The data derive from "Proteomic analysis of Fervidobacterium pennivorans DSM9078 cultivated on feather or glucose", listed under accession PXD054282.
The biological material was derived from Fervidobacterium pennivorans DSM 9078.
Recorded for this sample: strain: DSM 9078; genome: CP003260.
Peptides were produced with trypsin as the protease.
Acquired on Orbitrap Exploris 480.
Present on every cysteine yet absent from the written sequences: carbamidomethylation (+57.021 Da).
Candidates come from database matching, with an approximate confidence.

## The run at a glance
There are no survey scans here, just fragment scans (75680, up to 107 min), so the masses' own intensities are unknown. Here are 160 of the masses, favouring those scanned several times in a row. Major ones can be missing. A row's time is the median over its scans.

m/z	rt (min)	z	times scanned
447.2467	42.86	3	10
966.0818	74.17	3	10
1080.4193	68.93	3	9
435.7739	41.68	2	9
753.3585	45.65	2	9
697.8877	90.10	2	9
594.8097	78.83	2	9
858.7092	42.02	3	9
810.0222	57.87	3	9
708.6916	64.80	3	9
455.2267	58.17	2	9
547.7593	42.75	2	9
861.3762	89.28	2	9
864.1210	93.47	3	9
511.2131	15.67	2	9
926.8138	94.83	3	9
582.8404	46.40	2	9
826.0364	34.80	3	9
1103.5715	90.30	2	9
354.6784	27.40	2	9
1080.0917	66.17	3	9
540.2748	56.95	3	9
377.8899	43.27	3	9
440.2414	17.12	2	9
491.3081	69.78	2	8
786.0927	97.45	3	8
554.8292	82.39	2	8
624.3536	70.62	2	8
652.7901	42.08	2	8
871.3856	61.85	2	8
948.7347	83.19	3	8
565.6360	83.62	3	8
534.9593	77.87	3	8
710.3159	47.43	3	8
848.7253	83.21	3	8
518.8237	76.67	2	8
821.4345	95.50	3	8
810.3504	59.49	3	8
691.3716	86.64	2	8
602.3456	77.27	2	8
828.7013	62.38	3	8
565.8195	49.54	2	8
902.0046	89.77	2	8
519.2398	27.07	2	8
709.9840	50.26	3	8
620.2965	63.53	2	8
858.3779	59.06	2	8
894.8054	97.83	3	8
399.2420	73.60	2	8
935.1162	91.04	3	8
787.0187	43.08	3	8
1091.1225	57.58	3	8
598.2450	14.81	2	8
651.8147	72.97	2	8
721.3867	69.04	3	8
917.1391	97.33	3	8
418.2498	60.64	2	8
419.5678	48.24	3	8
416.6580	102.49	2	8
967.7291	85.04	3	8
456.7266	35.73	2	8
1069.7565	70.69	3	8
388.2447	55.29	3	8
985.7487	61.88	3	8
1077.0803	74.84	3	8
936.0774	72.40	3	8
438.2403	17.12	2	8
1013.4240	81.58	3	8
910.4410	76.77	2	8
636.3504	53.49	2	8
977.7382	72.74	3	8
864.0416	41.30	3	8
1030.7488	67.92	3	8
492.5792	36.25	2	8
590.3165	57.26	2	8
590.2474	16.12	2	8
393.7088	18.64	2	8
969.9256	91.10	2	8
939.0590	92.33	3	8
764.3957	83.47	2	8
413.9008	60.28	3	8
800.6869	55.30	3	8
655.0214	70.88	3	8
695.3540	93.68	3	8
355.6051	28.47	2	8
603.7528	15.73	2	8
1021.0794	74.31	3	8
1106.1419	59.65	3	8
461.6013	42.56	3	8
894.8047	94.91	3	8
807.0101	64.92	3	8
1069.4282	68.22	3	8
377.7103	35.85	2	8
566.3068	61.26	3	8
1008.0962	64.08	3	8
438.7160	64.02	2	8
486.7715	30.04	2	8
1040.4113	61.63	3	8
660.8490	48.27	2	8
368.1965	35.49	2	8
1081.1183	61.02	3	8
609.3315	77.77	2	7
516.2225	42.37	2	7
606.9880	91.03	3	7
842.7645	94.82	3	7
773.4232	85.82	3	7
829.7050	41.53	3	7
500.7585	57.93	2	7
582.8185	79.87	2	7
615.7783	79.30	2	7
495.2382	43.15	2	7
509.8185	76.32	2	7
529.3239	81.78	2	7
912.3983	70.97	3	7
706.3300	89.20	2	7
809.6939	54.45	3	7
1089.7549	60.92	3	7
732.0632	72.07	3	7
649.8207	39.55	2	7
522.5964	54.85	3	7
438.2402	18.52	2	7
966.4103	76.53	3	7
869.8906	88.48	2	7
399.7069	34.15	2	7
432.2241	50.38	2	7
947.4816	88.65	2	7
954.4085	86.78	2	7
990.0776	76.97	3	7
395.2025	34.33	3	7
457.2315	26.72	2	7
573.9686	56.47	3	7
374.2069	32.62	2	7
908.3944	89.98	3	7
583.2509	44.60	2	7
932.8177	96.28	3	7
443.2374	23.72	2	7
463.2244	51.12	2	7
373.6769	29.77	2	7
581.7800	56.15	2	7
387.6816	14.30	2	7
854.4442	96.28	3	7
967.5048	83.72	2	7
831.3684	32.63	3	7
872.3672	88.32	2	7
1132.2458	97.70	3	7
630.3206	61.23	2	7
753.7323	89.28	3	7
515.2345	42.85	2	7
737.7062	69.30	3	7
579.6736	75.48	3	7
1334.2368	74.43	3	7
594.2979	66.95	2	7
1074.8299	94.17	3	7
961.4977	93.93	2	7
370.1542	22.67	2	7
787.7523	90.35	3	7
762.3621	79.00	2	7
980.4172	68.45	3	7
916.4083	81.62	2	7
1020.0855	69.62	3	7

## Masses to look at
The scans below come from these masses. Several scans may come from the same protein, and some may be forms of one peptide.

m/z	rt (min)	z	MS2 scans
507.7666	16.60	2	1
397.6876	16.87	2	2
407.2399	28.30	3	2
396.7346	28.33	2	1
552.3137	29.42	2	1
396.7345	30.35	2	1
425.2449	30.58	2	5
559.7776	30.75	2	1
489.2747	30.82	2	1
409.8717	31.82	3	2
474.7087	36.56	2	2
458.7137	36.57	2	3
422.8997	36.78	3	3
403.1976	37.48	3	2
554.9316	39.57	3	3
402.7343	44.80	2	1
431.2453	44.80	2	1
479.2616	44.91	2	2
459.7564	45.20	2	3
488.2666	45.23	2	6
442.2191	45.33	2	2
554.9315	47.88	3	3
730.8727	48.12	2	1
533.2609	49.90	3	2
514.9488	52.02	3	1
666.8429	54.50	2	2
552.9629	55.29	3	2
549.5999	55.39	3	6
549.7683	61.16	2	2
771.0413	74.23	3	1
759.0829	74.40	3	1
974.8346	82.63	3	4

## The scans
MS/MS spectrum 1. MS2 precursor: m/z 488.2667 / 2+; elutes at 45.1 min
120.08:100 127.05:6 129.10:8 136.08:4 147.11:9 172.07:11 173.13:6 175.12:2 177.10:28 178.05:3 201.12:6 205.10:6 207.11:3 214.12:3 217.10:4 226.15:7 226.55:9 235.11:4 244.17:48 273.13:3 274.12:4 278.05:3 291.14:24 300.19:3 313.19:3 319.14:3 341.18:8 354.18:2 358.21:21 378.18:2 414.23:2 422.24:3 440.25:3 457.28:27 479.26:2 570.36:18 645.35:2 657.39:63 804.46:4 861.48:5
Assigned peaks:
ion	m/z
immonium F	120.08
y1-H2O	129.10
y1	147.11
b3	172.07
internal-SI-CO	173.13
internal-GF-CO	177.10
internal-SI	201.12
internal-GF	205.10
internal-FS-CO	207.11
internal-VN	214.12
internal-FS-H2O	217.10
y2-H2O	226.15
internal-FS	235.11
y2	244.17
a4	291.14
internal-SIV	300.19
b4	319.14
y3-NH3	341.18
y3	358.21
internal-SIVN	414.23
y8-H2O++	422.24
y4-NH3	440.25
y4	457.28
prec-H2O++	479.26
y5	570.36
y6	657.39
y7	804.46
y8	861.48
Best candidate: GGGFSIVNPK 99%
From: ABC-type dipeptide transport system, periplasmic component (Ferpe_1462, H9UDD8)

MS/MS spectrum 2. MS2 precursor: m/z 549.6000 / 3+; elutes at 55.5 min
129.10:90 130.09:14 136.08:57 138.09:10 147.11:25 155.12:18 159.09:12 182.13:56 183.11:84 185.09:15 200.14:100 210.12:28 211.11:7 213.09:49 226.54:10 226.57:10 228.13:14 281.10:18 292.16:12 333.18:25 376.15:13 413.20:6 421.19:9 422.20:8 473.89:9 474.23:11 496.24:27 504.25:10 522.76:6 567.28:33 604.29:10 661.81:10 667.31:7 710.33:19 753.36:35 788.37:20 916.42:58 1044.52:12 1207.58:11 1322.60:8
Assigned peaks:
ion	m/z
y1-H2O	129.10
y1-NH3	130.09
immonium Y	136.08
y1	147.11
immonium W	159.09
internal-PD-CO	185.09
a2	200.14
b2-H2O	210.12
b2-NH3	211.11
internal-PD	213.09
b2	228.13
internal-YK	292.16
y3	333.18
internal-PDY	376.15
internal-YWA	421.19
b4-H2O	422.20
y11+++	473.89
y11+++ 13C	474.23
y4	496.24
internal-PDYK	504.25
y8++	522.76
y5	567.28
y9++	604.29
y10++	661.81
internal-PDYKY	667.31
y11++	710.33
y6	753.36
y7	916.42
y8	1044.52
y9	1207.58
y10	1322.60
Best candidate: QVPDYKYWAYGEK 99%
From: ABC-type dipeptide transport system, periplasmic component (Ferpe_1462, H9UDD8)

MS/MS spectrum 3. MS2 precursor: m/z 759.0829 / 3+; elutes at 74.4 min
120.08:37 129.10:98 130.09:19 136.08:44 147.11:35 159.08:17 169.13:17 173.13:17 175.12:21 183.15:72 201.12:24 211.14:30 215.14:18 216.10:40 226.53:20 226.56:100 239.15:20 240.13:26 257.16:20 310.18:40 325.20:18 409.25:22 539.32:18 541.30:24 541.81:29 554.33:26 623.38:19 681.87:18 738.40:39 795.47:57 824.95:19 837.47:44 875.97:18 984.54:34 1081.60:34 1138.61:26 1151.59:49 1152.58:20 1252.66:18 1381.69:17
Assigned peaks:
ion	m/z
b2-H2O++	120.08
y1-H2O	129.10
y1-NH3	130.09
immonium Y	136.08
y1	147.11
internal-VT-CO	173.13
internal-VT	201.12
internal-TL	215.14
b2-H2O	239.15
b2-NH3	240.13
b2	257.16
y2	310.18
b6-H2O++	325.20
y3	409.25
internal-PVTLQ	539.32
y9++	541.30
y9++ 13C	541.81
b5	554.33
y5	623.38
y6	738.40
b7	795.47
y7	837.47
y8	984.54
y9	1081.60
y10	1138.61
y11	1252.66
y12	1381.69
Best candidate: KQPVTLQVENGPFVDTIVYK 99%
From: ABC-type dipeptide transport system, periplasmic component (Ferpe_1462, H9UDD8)

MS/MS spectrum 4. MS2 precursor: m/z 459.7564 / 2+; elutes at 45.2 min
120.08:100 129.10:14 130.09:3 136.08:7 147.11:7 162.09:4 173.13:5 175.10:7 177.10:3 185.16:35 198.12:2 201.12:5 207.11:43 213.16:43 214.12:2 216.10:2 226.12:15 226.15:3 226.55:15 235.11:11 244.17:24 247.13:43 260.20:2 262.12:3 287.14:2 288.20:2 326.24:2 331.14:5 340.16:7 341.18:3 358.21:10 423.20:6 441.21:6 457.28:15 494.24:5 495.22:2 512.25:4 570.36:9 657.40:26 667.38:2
Compared with scan 1, this peptide measures about 57.02 Da lighter. Recurring here: that scan's y1, y2, y3, y4, y5 and y6. Shifted by that mass: that scan's b4 to 262.12 (b3 here).
Assigned peaks:
ion	m/z
immonium F	120.08
y1-H2O	129.10
y1-NH3	130.09
y1	147.11
internal-SI-CO	173.13
internal-IV-CO	185.16
internal-SI	201.12
internal-FS-CO	207.11
internal-IV	213.16
internal-VN	214.12
y2-H2O	226.15
internal-FS	235.11
y2	244.17
b3	262.12
b4-H2O	331.14
y3-NH3	341.18
y3	358.21
y4	457.28
y5	570.36
y6	657.40
Best candidate: GGFSIVNPK 99%
From: ABC-type dipeptide transport system, periplasmic component (Ferpe_1462, H9UDD8)

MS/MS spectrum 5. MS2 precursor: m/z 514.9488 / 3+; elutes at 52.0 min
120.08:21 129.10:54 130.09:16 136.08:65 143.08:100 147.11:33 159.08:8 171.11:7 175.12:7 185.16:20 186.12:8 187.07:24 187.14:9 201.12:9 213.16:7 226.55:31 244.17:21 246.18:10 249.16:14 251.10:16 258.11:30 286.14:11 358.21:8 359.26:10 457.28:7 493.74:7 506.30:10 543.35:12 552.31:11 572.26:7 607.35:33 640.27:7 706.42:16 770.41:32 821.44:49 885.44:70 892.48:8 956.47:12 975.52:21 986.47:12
Against scan 1, the neutral mass is about 567.31 Da heavier. The peaks in common include scan 1's y1, y2, y3 and y4.
Assigned peaks:
ion	m/z
immonium F	120.08
y1-H2O	129.10
y1-NH3	130.09
immonium Y	136.08
y1	147.11
y2	244.17
a2	249.16
y3	358.21
y4	457.28
y11++	552.31
y10	975.52
Best candidate: IYYKGGGFSIVNPK 90%
From: ABC-type dipeptide transport system, periplasmic component (Ferpe_1462, H9UDD8)

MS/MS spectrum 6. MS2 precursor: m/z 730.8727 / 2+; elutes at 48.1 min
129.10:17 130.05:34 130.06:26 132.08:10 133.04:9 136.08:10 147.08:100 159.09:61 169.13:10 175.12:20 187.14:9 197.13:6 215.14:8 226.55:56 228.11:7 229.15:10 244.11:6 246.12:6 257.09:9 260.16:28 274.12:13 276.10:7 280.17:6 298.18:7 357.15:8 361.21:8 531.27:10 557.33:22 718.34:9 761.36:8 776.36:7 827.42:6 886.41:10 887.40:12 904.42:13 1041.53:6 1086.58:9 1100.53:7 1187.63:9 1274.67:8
Assigned peaks:
ion	m/z
y1-NH3	130.05
y1	147.08
immonium W	159.09
internal-PV-CO	169.13
internal-TL-CO	187.14
internal-PV	197.13
internal-TL	215.14
a2	246.12
y2	260.16
b2	274.12
internal-PVT-H2O	280.17
internal-PVT	298.18
b3-H2O	357.15
y3	361.21
y5	557.33
b7	776.36
b8	904.42
y10	1086.58
y11	1187.63
y12	1274.67
Best candidate: WSTGDTKQPVTLQ 99%
From: ABC-type dipeptide transport system, periplasmic component (Ferpe_1462, H9UDD8)

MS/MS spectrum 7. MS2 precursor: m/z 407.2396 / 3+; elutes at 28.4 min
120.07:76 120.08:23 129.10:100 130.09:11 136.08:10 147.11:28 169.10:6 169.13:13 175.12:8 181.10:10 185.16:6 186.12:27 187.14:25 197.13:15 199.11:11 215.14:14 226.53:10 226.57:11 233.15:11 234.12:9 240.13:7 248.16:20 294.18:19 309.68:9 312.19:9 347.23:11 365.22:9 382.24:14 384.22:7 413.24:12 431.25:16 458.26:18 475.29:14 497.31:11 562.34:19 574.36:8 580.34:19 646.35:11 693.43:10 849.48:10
Assigned peaks:
ion	m/z
immonium F	120.08
y1-H2O	129.10
y1-NH3	130.09
y1	147.11
a2	215.14
y2	248.16
y3	347.23
y4-NH3	458.26
y4	475.29
y5	574.36
b6	646.35
y8	849.48
Best candidate: IEKGAFVQVTK 99%
From: ABC-type dipeptide transport system, periplasmic component (Ferpe_1462, H9UDD8)

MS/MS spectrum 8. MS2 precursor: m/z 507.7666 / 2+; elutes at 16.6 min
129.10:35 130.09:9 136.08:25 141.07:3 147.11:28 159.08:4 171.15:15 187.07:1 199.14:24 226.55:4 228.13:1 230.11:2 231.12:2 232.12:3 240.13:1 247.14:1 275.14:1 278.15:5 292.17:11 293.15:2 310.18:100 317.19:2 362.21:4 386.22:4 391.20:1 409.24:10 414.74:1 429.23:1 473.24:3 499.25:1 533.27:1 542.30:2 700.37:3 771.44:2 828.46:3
Assigned peaks:
ion	m/z
y1-H2O	129.10
y1-NH3	130.09
immonium Y	136.08
y1	147.11
a2	159.08
b2	187.07
internal-NI	228.13
y2-H2O	292.17
y2-NH3	293.15
y2	310.18
internal-NIY	391.20
y6++	414.74
y3	473.24
prec-NH3++	499.25
b5	542.30
y5	700.37
y6	828.46
Best candidate: GEKNIYYK 99%
From: ABC-type dipeptide transport system, periplasmic component (Ferpe_1462, H9UDD8)

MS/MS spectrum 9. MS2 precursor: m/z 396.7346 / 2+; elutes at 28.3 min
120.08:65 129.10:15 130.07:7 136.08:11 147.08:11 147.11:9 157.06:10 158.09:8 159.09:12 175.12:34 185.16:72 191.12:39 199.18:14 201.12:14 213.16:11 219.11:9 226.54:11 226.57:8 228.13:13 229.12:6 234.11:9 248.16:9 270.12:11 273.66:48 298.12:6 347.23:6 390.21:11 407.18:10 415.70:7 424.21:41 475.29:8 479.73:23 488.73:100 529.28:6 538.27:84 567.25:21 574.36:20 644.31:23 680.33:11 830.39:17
Compared with scan 7, this peptide measures about 427.24 Da lighter. Recurring here: scan 7's y1, y2, y3, y4 and y5. Moved by the same mass: that scan's b6 to 219.11 (b2 here).
Assigned peaks:
ion	m/z
immonium F	120.08
y1-H2O	129.10
y1	147.11
a2	191.12
b2	219.11
y2	248.16
y3	347.23
y4	475.29
y5	574.36
Best candidate: AFVQVTK 85%
From: ABC-type dipeptide transport system, periplasmic component (Ferpe_1462, H9UDD8)

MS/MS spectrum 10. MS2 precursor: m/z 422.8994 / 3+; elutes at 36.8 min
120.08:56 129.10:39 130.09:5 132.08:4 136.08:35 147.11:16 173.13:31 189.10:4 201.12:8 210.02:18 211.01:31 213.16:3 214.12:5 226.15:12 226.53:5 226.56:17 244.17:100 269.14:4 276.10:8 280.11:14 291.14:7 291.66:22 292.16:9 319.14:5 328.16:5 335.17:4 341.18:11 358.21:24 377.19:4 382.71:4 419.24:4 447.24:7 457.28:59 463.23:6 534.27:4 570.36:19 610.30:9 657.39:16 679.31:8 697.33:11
Against scan 5, this peptide measures about 276.15 Da lighter. The peaks in common include scan 5's y1, y2, y3 and y4.
Assigned peaks:
ion	m/z
immonium F	120.08
y1-H2O	129.10
y1-NH3	130.09
immonium Y	136.08
y1	147.11
internal-SI-CO	173.13
internal-SI	201.12
internal-IV	213.16
internal-VN	214.12
y2-H2O	226.15
y2	244.17
b2	292.16
internal-GGGF	319.14
y3-NH3	341.18
y3	358.21
y4	457.28
b5	463.23
y5	570.36
b6	610.30
y6	657.39
b7-H2O	679.31
b7	697.33
Best candidate: YKGGGFSIVNPK 99%
From: ABC-type dipeptide transport system, periplasmic component (Ferpe_1462, H9UDD8)

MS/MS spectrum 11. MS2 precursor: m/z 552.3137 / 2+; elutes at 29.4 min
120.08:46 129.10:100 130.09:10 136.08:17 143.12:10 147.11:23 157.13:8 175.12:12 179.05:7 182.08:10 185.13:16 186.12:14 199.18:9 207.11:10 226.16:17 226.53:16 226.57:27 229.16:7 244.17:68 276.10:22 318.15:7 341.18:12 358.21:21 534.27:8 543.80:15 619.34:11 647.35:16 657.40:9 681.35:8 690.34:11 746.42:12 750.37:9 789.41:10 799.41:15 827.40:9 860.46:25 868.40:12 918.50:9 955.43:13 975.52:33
Compared with scan 1, this peptide measures about 128.09 Da heavier. Shared peaks include that scan's y1, y2, y3 and y6.
Assigned peaks:
ion	m/z
immonium F	120.08
y1-H2O	129.10
y1-NH3	130.09
y1	147.11
b2	186.12
y2-H2O	226.16
y2	244.17
y3-NH3	341.18
y3	358.21
b6	534.27
prec-NH3++	543.80
b7	647.35
y6	657.40
b8	746.42
b9	860.46
y9	918.50
y10	975.52
Best candidate: KGGGFSIVNPK 99%
From: ABC-type dipeptide transport system, periplasmic component (Ferpe_1462, H9UDD8)

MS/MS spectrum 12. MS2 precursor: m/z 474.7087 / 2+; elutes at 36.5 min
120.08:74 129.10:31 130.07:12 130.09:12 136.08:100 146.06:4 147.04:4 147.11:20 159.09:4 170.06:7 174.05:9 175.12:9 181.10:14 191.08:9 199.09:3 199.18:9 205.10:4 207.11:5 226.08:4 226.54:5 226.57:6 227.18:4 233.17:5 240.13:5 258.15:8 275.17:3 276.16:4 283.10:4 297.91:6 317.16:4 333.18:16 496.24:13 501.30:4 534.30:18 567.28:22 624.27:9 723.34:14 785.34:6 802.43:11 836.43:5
Against scan 2, the neutral mass is about 698.38 Da lighter. Shared peaks include scan 2's y1, y3, y4 and y5.
Assigned peaks:
ion	m/z
y1-H2O	129.10
y1-NH3	130.09
immonium Y	136.08
y1	147.11
immonium W	159.09
y2-H2O	258.15
y2	276.16
y3	333.18
y4	496.24
y5	567.28
y6	785.34
Best candidate: YW(+31.99)AYGEK 90%
From: ABC-type dipeptide transport system, periplasmic component (Ferpe_1462, H9UDD8)

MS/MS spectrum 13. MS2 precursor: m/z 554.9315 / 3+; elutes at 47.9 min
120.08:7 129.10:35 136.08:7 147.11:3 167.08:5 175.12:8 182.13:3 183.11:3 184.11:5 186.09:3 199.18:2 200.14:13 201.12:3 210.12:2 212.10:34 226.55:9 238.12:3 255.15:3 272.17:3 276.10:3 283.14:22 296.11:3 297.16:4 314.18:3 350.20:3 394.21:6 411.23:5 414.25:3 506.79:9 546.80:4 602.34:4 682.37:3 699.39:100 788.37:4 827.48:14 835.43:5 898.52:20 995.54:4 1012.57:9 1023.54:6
Assigned peaks: no ion series assigned
Best candidate: not identified

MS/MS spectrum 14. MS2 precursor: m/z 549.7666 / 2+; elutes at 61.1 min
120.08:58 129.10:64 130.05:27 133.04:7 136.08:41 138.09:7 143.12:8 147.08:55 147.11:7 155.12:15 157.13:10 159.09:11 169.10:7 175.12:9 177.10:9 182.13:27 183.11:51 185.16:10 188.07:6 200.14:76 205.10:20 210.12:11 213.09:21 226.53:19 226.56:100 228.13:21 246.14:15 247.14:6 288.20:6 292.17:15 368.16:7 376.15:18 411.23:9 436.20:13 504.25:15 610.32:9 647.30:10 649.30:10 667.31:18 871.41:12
Assigned peaks:
ion	m/z
immonium Y	136.08
immonium W	159.09
a2	200.14
y1	205.10
b2-H2O	210.12
b2	228.13
y2	368.16
y6++	436.20
internal-PDYK	504.25
internal-PDYKY	667.31
Best candidate: QVPDYKYW 40%
From: ABC-type dipeptide transport system, periplasmic component (Ferpe_1462, H9UDD8), if the peptide is right

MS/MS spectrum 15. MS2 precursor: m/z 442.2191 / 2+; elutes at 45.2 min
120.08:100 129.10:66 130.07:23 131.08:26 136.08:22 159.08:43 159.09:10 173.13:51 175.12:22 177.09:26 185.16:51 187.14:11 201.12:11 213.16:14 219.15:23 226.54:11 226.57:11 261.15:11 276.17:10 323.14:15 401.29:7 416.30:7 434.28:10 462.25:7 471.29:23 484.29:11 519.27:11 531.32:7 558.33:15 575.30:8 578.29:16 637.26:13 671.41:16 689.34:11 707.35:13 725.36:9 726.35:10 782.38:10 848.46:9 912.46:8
Assigned peaks:
ion	m/z
immonium F	120.08
a2	131.08
b2	159.08
immonium W	159.09
y2	177.09
internal-FKW	462.25
internal-GFKW	519.27
y5	578.29
b6-H2O	689.34
b6	707.35
y6	725.36
y7	782.38
Best candidate: TGFKWSTG 95%
From: ABC-type dipeptide transport system, periplasmic component (Ferpe_1462, H9UDD8)

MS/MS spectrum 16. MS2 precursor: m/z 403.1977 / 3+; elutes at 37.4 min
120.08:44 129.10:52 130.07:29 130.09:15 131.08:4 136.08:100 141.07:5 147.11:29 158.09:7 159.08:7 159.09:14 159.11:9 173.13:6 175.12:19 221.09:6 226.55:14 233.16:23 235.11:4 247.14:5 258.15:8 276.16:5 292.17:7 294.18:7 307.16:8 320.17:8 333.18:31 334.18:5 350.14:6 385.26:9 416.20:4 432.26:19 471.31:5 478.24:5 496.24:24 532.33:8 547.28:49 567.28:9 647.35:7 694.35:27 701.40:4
Compared with scan 2, the neutral mass is about 439.21 Da lighter. Recurring here: that scan's y1, y3, y4 and y5.
Assigned peaks:
ion	m/z
y1-H2O	129.10
y1-NH3	130.09
immonium Y	136.08
y1	147.11
immonium W	159.09
y2-H2O	258.15
y2	276.16
b2	292.17
y3	333.18
y4	496.24
y5	567.28
Best candidate: YKYWAYGEK 99%
From: ABC-type dipeptide transport system, periplasmic component (Ferpe_1462, H9UDD8)

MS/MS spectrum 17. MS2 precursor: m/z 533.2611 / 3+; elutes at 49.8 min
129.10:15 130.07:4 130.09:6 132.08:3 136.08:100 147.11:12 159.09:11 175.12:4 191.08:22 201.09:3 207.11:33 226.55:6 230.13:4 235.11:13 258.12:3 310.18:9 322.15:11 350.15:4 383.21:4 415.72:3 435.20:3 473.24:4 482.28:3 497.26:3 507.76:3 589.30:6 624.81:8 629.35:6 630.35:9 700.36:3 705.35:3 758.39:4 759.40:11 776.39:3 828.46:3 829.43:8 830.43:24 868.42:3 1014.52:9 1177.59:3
Compared with scan 8, the neutral mass is about 583.24 Da heavier. Recurring here: scan 8's y1, y2, y3, y5 and y6.
Assigned peaks:
ion	m/z
y1-H2O	129.10
y1-NH3	130.09
immonium Y	136.08
y1	147.11
immonium W	159.09
internal-AY-CO	207.11
internal-WA-CO	230.13
internal-AY	235.11
internal-WA	258.12
y2	310.18
a2	322.15
b2	350.15
y3	473.24
y8++	507.76
y9++	589.30
y10++	624.81
y5	700.36
y6	828.46
y8	1014.52
y9	1177.59
Best candidate: YWAYGEKNIYYK 99%
From: ABC-type dipeptide transport system, periplasmic component (Ferpe_1462, H9UDD8)

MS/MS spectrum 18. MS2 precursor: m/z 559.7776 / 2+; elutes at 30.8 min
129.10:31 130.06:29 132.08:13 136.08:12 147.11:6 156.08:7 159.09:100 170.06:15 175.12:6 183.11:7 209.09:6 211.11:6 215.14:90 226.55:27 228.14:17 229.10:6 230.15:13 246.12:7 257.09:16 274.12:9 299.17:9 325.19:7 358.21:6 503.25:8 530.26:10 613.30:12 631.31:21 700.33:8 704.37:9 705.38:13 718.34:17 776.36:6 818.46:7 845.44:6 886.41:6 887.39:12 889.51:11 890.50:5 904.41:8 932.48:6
Relative to scan 6, this peptide measures about 342.19 Da lighter. The peaks in common include scan 6's b2, b7 and b8. Shifted by that mass: that scan's y5 to 215.14 (y2 here), y11 to 845.44 (y8 here), y12 to 932.48 (y9 here).
Assigned peaks:
ion	m/z
immonium W	159.09
y2	215.14
internal-TK	230.15
a2	246.12
b2	274.12
y3-H2O	325.19
internal-TKQ	358.21
b7	776.36
y8	845.44
b8-H2O	886.41
b8-NH3	887.39
b8	904.41
y9	932.48
Best candidate: WSTGDTKQPV 80%
From: ABC-type dipeptide transport system, periplasmic component (Ferpe_1462, H9UDD8), if the peptide is right

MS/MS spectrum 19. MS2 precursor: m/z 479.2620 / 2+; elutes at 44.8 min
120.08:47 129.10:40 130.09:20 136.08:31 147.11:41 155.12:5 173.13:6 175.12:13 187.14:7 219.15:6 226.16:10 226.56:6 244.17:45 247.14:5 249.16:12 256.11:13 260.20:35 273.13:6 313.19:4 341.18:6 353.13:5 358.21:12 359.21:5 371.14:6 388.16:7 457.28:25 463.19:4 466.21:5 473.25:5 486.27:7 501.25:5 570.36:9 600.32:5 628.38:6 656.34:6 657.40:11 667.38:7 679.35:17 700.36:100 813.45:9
Assigned peaks:
ion	m/z
immonium F	120.08
y1-H2O	129.10
y1-NH3	130.09
y1	147.11
y2-H2O	226.16
y2	244.17
y3-NH3	341.18
y3	358.21
b5	388.16
y4	457.28
a6	473.25
b6	501.25
y5	570.36
b7	600.32
Best candidate: GGGFS(-18.01)IVNPK 40%
From: ABC-type dipeptide transport system, periplasmic component (Ferpe_1462, H9UDD8), if the peptide is right

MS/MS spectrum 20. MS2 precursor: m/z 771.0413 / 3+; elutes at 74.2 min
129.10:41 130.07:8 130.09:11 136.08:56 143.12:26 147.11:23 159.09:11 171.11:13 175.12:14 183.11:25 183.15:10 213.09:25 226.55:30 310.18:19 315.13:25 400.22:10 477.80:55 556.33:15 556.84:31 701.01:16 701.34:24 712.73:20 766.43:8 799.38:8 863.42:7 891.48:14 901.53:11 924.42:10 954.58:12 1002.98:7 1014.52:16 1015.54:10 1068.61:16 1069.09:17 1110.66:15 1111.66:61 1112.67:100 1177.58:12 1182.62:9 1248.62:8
Compared with scan 17, this peptide measures about 713.34 Da heavier. The peaks in common include scan 17's y1, y2, y8 and y9.
Assigned peaks:
ion	m/z
y1-H2O	129.10
y1-NH3	130.09
immonium Y	136.08
y1	147.11
immonium W	159.09
a2	183.11
y2	310.18
y16+++	701.01
y16+++ 13C	701.34
y12++	799.38
y13++	863.42
y8	1014.52
y9	1177.58
y10	1248.62
Best candidate: (-17.03)-QVPDYKYWAYGEKNIYYK 90%
From: ABC-type dipeptide transport system, periplasmic component (Ferpe_1462, H9UDD8)

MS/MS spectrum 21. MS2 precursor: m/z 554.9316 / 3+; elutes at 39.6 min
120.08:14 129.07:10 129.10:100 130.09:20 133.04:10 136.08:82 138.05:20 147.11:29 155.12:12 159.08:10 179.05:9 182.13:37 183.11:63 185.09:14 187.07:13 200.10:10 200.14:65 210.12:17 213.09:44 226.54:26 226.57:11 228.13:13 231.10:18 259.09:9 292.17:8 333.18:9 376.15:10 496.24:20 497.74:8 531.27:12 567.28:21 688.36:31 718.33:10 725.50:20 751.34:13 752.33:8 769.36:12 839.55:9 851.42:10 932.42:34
Compared with scan 2, this peptide measures about 15.99 Da heavier. Shared peaks include scan 2's b2, y1, y3, y4 and y5. Shifted by that mass, divided by the ion's charge: scan 2's y6 to 769.36, y7 to 932.42, y11++ to 718.33.
Assigned peaks:
ion	m/z
y1-H2O	129.10
y1-NH3	130.09
immonium Y	136.08
y1	147.11
a2	200.14
b2-H2O	210.12
b2	228.13
y3	333.18
internal-PDY	376.15
y4	496.24
y5	567.28
y11++	718.33
y6-H2O	751.34
y6-NH3	752.33
y6	769.36
y7	932.42
Best candidate: QVPDYKYW(+15.99)AYGEK 90%
From: ABC-type dipeptide transport system, periplasmic component (Ferpe_1462, H9UDD8)

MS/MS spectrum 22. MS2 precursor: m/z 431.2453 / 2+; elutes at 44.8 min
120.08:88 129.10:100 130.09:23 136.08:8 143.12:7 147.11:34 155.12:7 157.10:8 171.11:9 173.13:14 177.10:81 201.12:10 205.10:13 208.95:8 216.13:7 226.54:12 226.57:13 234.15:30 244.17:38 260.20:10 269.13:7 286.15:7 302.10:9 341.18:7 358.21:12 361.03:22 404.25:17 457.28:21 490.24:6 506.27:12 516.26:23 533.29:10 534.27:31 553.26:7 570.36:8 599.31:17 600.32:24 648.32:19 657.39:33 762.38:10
Relative to scan 4, the neutral mass is about 57.02 Da lighter. The peaks in common include scan 4's y1, y2, y3, y4, y5 and y6. Moved by the same mass: scan 4's b3 to 205.10 (b2 here).
Assigned peaks:
ion	m/z
immonium F	120.08
y1-H2O	129.10
y1-NH3	130.09
y1	147.11
internal-SI-CO	173.13
a2	177.10
internal-SI	201.12
b2	205.10
y2	244.17
y3-NH3	341.18
y3	358.21
y4	457.28
y5	570.36
b6-H2O	600.32
y6	657.39
Best candidate: GFSIVNPK 99%
From: ABC-type dipeptide transport system, periplasmic component (Ferpe_1462, H9UDD8)

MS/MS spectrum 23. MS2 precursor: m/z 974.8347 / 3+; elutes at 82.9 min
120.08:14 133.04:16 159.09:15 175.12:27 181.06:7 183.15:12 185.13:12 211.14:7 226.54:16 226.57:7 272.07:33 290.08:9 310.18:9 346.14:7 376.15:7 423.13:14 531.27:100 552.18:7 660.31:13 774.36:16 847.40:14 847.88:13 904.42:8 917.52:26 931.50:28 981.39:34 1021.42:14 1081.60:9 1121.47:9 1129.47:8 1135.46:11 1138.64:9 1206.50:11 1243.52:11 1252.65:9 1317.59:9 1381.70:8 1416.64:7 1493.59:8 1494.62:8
Compared with scan 3, the neutral mass is about 647.26 Da heavier. Recurring here: that scan's y2, y9, y11 and y12. Moved by the same mass: that scan's b2 to 904.42 (b8 here).
Assigned peaks:
ion	m/z
immonium F	120.08
immonium W	159.09
y2	310.18
b8	904.42
y9	1081.60
y11	1252.65
y12	1381.70
Best candidate: WSTGDTKQPVTLQVENGPFVDTIVYK 60%
From: ABC-type dipeptide transport system, periplasmic component (Ferpe_1462, H9UDD8), if the peptide is right

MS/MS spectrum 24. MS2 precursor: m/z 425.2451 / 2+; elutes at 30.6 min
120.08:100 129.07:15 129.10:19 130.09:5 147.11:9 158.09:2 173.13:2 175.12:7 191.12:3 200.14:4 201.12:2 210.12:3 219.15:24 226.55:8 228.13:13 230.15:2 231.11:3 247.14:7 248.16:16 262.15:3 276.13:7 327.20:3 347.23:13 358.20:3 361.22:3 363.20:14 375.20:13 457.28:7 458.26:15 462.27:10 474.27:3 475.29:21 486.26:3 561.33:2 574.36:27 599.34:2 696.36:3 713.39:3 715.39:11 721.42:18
Compared with scan 9, this peptide measures about 57.02 Da heavier. Shared peaks include that scan's y1, y2, y3, y4 and y5. Moved by the same mass: that scan's b2 to 276.13 (b3 here).
Assigned peaks:
ion	m/z
immonium F	120.08
b2	129.07
y1-H2O	129.10
y1-NH3	130.09
y1	147.11
internal-VT-CO	173.13
internal-VQ-CO	200.14
internal-VT	201.12
internal-FV-CO	219.15
internal-VQ	228.13
y2-H2O	230.15
internal-FV	247.14
y2	248.16
b3	276.13
internal-VQV	327.20
y3	347.23
y6++	361.22
b4	375.20
y4-H2O	457.28
y4-NH3	458.26
internal-FVQV	474.27
y4	475.29
y5	574.36
y6	721.42
Best candidate: GAFVQVTK 99%
From: ABC-type dipeptide transport system, periplasmic component (Ferpe_1462, H9UDD8)

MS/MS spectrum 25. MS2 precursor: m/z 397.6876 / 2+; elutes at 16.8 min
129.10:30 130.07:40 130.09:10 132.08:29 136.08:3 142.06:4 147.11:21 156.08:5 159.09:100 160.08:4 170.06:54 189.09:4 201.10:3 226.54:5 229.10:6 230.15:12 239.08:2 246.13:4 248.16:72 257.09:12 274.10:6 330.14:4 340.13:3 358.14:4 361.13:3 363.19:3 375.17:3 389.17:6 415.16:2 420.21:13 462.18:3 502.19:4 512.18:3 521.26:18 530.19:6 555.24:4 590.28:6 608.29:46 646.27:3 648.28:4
Compared with scan 6, the neutral mass is about 666.37 Da lighter. Shifted by that mass: scan 6's y10 to 420.21 (y4 here), y11 to 521.26 (y5 here), y12 to 608.29 (y6 here).
Assigned peaks:
ion	m/z
y1-H2O	129.10
y1-NH3	130.09
y1	147.11
immonium W	159.09
internal-ST	189.09
y2-H2O	230.15
a2	246.13
y2	248.16
internal-TGD	274.10
internal-STGD	361.13
y3	363.19
prec-NH3++	389.17
y4	420.21
y5	521.26
y6-H2O	590.28
y6	608.29
Best candidate: WSTGDTK 99%
From: ABC-type dipeptide transport system, periplasmic component (Ferpe_1462, H9UDD8)

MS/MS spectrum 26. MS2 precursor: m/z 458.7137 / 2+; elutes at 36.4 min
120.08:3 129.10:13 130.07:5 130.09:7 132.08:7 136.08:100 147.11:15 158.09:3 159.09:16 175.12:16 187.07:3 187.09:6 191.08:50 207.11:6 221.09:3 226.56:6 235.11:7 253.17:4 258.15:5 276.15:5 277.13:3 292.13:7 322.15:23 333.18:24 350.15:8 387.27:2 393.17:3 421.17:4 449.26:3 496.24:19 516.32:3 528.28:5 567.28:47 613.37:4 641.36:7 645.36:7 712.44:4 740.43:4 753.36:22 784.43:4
Compared with scan 12, this peptide measures about 31.99 Da lighter. Recurring here: that scan's y1, y2, y3, y4 and y5. Moved by the same mass: that scan's y6 to 753.36.
Assigned peaks:
ion	m/z
y1-H2O	129.10
y1-NH3	130.09
immonium Y	136.08
y1	147.11
immonium W	159.09
internal-AY-CO	207.11
internal-YG	221.09
internal-AY	235.11
y2	276.15
internal-AYG	292.13
a2	322.15
y3	333.18
b2	350.15
internal-AYGE	421.17
y4	496.24
y5	567.28
y6	753.36
Best candidate: YWAYGEK 99%
From: ABC-type dipeptide transport system, periplasmic component (Ferpe_1462, H9UDD8)
Probably co-isolated: RIEELVR [z=2] - y1 175.12, y3 387.27, y4 516.32, b4 528.28, b5 641.36, y5 645.36, b6 740.43

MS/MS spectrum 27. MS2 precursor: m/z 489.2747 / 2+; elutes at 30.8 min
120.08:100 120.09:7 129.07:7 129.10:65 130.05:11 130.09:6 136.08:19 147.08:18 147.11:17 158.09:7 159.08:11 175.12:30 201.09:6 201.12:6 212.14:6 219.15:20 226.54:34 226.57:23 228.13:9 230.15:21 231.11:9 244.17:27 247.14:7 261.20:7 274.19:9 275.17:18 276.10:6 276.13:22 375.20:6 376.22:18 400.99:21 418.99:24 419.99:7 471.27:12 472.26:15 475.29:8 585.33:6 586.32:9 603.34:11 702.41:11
Relative to scan 24, this peptide measures about 128.06 Da heavier. The peaks in common include scan 24's b2, b3 and b4. Moved by the same mass: that scan's y1 to 275.17 (y2 here), y2 to 376.22 (y3 here), y3 to 475.29 (y4 here), y4 to 603.34 (y5 here), y5 to 702.41 (y6 here).
Assigned peaks:
ion	m/z
immonium F	120.08
b2	129.07
y1-NH3	130.05
y1	147.08
y2	275.17
b3	276.13
b4	375.20
y3	376.22
y4	475.29
y5-H2O	585.33
y5-NH3	586.32
y5	603.34
y6	702.41
Best candidate: GAFVQVTKQ 99%
From: ABC-type dipeptide transport system, periplasmic component (Ferpe_1462, H9UDD8)

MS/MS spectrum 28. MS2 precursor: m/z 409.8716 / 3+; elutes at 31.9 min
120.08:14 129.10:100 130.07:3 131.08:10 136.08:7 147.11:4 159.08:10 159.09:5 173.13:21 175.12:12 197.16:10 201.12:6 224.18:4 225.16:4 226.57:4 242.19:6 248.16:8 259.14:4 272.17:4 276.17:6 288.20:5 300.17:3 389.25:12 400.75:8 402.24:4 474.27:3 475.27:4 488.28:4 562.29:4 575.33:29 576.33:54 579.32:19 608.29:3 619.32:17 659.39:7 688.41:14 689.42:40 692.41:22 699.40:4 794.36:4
Compared with scan 25, this peptide measures about 433.23 Da heavier. Shared peaks include scan 25's y1, y2 and y6.
Assigned peaks:
ion	m/z
immonium F	120.08
y1-H2O	129.10
a2	131.08
y1	147.11
b2	159.08
immonium W	159.09
y2	248.16
y6	608.29
y7	794.36
Best candidate: TGFKWSTGDTK 90%
From: ABC-type dipeptide transport system, periplasmic component (Ferpe_1462, H9UDD8)

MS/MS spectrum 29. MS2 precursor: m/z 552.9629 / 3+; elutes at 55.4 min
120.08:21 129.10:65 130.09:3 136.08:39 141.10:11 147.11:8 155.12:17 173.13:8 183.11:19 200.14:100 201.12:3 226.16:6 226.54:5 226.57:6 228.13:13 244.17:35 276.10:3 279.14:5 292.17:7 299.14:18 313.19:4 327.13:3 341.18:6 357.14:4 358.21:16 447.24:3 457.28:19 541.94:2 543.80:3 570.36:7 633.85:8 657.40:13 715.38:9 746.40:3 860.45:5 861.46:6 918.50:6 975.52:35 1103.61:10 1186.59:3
Against scan 5, this peptide measures about 114.04 Da heavier. Shared peaks include that scan's y1, y2, y3, y4 and y10.
Assigned peaks:
ion	m/z
immonium F	120.08
y1-H2O	129.10
y1-NH3	130.09
immonium Y	136.08
y1	147.11
internal-SI-CO	173.13
internal-SI-H2O	183.11
a2	200.14
internal-SI	201.12
y2-H2O	226.16
b2	228.13
y2	244.17
internal-YK	292.17
internal-YY-CO	299.14
internal-YY	327.13
y3-NH3	341.18
y3	358.21
y4	457.28
y11-NH3++	543.80
y5	570.36
y12++	633.85
y6	657.40
y13++	715.38
y9	918.50
y10	975.52
y11	1103.61
Best candidate: NIYYKGGGFSIVNPK 99%
From: ABC-type dipeptide transport system, periplasmic component (Ferpe_1462, H9UDD8)

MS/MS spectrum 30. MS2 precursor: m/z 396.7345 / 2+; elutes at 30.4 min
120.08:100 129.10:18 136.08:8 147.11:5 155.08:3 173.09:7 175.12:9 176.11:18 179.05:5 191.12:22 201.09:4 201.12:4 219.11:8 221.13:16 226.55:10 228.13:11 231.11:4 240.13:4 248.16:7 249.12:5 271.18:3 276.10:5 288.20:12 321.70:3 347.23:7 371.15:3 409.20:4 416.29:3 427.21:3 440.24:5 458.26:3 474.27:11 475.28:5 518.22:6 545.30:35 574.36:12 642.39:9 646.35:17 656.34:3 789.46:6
Same precursor as scan 9, but 2 min later. Recurring here: that scan's b2, y1, y2, y3, y4 and y5.
Assigned peaks:
ion	m/z
immonium F	120.08
y1-H2O	129.10
y1	147.11
a2	191.12
internal-VT	201.12
b2	219.11
internal-VQ	228.13
y2	248.16
y3	347.23
y4-NH3	458.26
y4	475.28
b5	545.30
y5	574.36
b6	646.35
Best candidate: AFVQVTK 98%
From: ABC-type dipeptide transport system, periplasmic component (Ferpe_1462, H9UDD8)

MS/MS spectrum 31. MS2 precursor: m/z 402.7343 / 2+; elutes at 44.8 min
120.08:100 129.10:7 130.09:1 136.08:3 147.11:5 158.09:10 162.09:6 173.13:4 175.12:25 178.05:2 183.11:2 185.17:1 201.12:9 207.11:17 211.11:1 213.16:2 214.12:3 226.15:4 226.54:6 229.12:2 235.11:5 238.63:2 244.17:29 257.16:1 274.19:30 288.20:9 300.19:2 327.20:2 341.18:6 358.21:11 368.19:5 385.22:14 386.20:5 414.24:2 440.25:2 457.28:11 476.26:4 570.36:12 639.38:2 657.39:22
Compared with scan 22, the neutral mass is about 57.02 Da lighter. Shared peaks include that scan's y1, y2, y3, y4, y5 and y6.
Assigned peaks:
ion	m/z
immonium F	120.08
y1-H2O	129.10
y1-NH3	130.09
y1	147.11
internal-SI-CO	173.13
internal-SI-H2O	183.11
internal-IV-CO	185.17
internal-SI	201.12
a2	207.11
internal-IV	213.16
internal-VN	214.12
y2-H2O	226.15
b2	235.11
y2	244.17
internal-SIV	300.19
internal-IVN	327.20
y3-NH3	341.18
y3	358.21
internal-SIVN	414.24
y4-NH3	440.25
y4	457.28
y5	570.36
y6-H2O	639.38
y6	657.39
Best candidate: FSIVNPK 99%
From: ABC-type dipeptide transport system, periplasmic component (Ferpe_1462, H9UDD8)

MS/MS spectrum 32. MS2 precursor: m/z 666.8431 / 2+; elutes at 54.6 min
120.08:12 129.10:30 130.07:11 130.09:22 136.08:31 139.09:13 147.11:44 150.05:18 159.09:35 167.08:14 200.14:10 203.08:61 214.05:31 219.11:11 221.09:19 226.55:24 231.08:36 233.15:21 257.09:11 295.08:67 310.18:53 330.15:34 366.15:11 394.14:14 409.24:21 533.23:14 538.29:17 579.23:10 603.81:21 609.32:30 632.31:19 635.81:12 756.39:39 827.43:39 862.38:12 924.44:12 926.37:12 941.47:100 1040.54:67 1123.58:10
Assigned peaks:
ion	m/z
immonium W	159.09
y2	233.15
Best candidate: WSTGDTKQPVTL 50%
From: ABC-type dipeptide transport system, periplasmic component (Ferpe_1462, H9UDD8), if the peptide is right

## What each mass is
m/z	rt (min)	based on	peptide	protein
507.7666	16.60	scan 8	GEKNIYYK	ABC-type dipeptide transport system, periplasmic component (H9UDD8)
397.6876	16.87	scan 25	WSTGDTK	ABC-type dipeptide transport system, periplasmic component (H9UDD8)
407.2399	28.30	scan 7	IEKGAFVQVTK	ABC-type dipeptide transport system, periplasmic component (H9UDD8)
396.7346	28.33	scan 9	AFVQVTK	ABC-type dipeptide transport system, periplasmic component (H9UDD8)
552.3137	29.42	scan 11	KGGGFSIVNPK	ABC-type dipeptide transport system, periplasmic component (H9UDD8)
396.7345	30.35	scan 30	AFVQVTK	ABC-type dipeptide transport system, periplasmic component (H9UDD8)
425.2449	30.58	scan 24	GAFVQVTK	ABC-type dipeptide transport system, periplasmic component (H9UDD8)
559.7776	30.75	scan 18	WSTGDTKQPV (uncertain)	ABC-type dipeptide transport system, periplasmic component (H9UDD8), if the peptide is right
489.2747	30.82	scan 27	GAFVQVTKQ	ABC-type dipeptide transport system, periplasmic component (H9UDD8)
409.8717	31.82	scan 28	TGFKWSTGDTK	ABC-type dipeptide transport system, periplasmic component (H9UDD8)
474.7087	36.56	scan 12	YW(+31.99)AYGEK	ABC-type dipeptide transport system, periplasmic component (H9UDD8)
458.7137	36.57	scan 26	YWAYGEK	ABC-type dipeptide transport system, periplasmic component (H9UDD8)
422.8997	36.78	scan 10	YKGGGFSIVNPK	ABC-type dipeptide transport system, periplasmic component (H9UDD8)
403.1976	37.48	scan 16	YKYWAYGEK	ABC-type dipeptide transport system, periplasmic component (H9UDD8)
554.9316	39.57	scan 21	QVPDYKYW(+15.99)AYGEK	ABC-type dipeptide transport system, periplasmic component (H9UDD8)
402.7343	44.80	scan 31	FSIVNPK	ABC-type dipeptide transport system, periplasmic component (H9UDD8)
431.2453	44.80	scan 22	GFSIVNPK	ABC-type dipeptide transport system, periplasmic component (H9UDD8)
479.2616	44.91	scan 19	GGGFS(-18.01)IVNPK (only a guess)	ABC-type dipeptide transport system, periplasmic component (H9UDD8), if the peptide is right
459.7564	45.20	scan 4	GGFSIVNPK	ABC-type dipeptide transport system, periplasmic component (H9UDD8)
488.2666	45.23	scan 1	GGGFSIVNPK	ABC-type dipeptide transport system, periplasmic component (H9UDD8)
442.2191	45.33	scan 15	TGFKWSTG	ABC-type dipeptide transport system, periplasmic component (H9UDD8)
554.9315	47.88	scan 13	no label	-
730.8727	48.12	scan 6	WSTGDTKQPVTLQ	ABC-type dipeptide transport system, periplasmic component (H9UDD8)
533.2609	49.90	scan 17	YWAYGEKNIYYK	ABC-type dipeptide transport system, periplasmic component (H9UDD8)
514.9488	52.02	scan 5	IYYKGGGFSIVNPK	ABC-type dipeptide transport system, periplasmic component (H9UDD8)
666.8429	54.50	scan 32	WSTGDTKQPVTL (only a guess)	ABC-type dipeptide transport system, periplasmic component (H9UDD8), if the peptide is right
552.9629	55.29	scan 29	NIYYKGGGFSIVNPK	ABC-type dipeptide transport system, periplasmic component (H9UDD8)
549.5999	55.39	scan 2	QVPDYKYWAYGEK	ABC-type dipeptide transport system, periplasmic component (H9UDD8)
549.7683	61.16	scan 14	QVPDYKYW (only a guess)	ABC-type dipeptide transport system, periplasmic component (H9UDD8), if the peptide is right
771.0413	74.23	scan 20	(-17.03)-QVPDYKYWAYGEKNIYYK	ABC-type dipeptide transport system, periplasmic component (H9UDD8)
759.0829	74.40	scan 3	KQPVTLQVENGPFVDTIVYK	ABC-type dipeptide transport system, periplasmic component (H9UDD8)
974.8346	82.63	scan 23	WSTGDTKQPVTLQVENGPFVDTIVYK (uncertain)	ABC-type dipeptide transport system, periplasmic component (H9UDD8), if the peptide is right

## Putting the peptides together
- Scans 1, 2, 3, 4, 5, 6, 7, 8, 9, 10, 11, 12, 15, 16, 17, 20, 21, 22, 24, 25, 26, 27, 28, 29, 30 and 31: 23 peptides of ABC-type dipeptide transport system, periplasmic component (Ferpe_1462, H9UDD8). These scans cover residues 203-271 of its 604 residues. Scans 14, 18, 19, 23 and 32 may belong here too.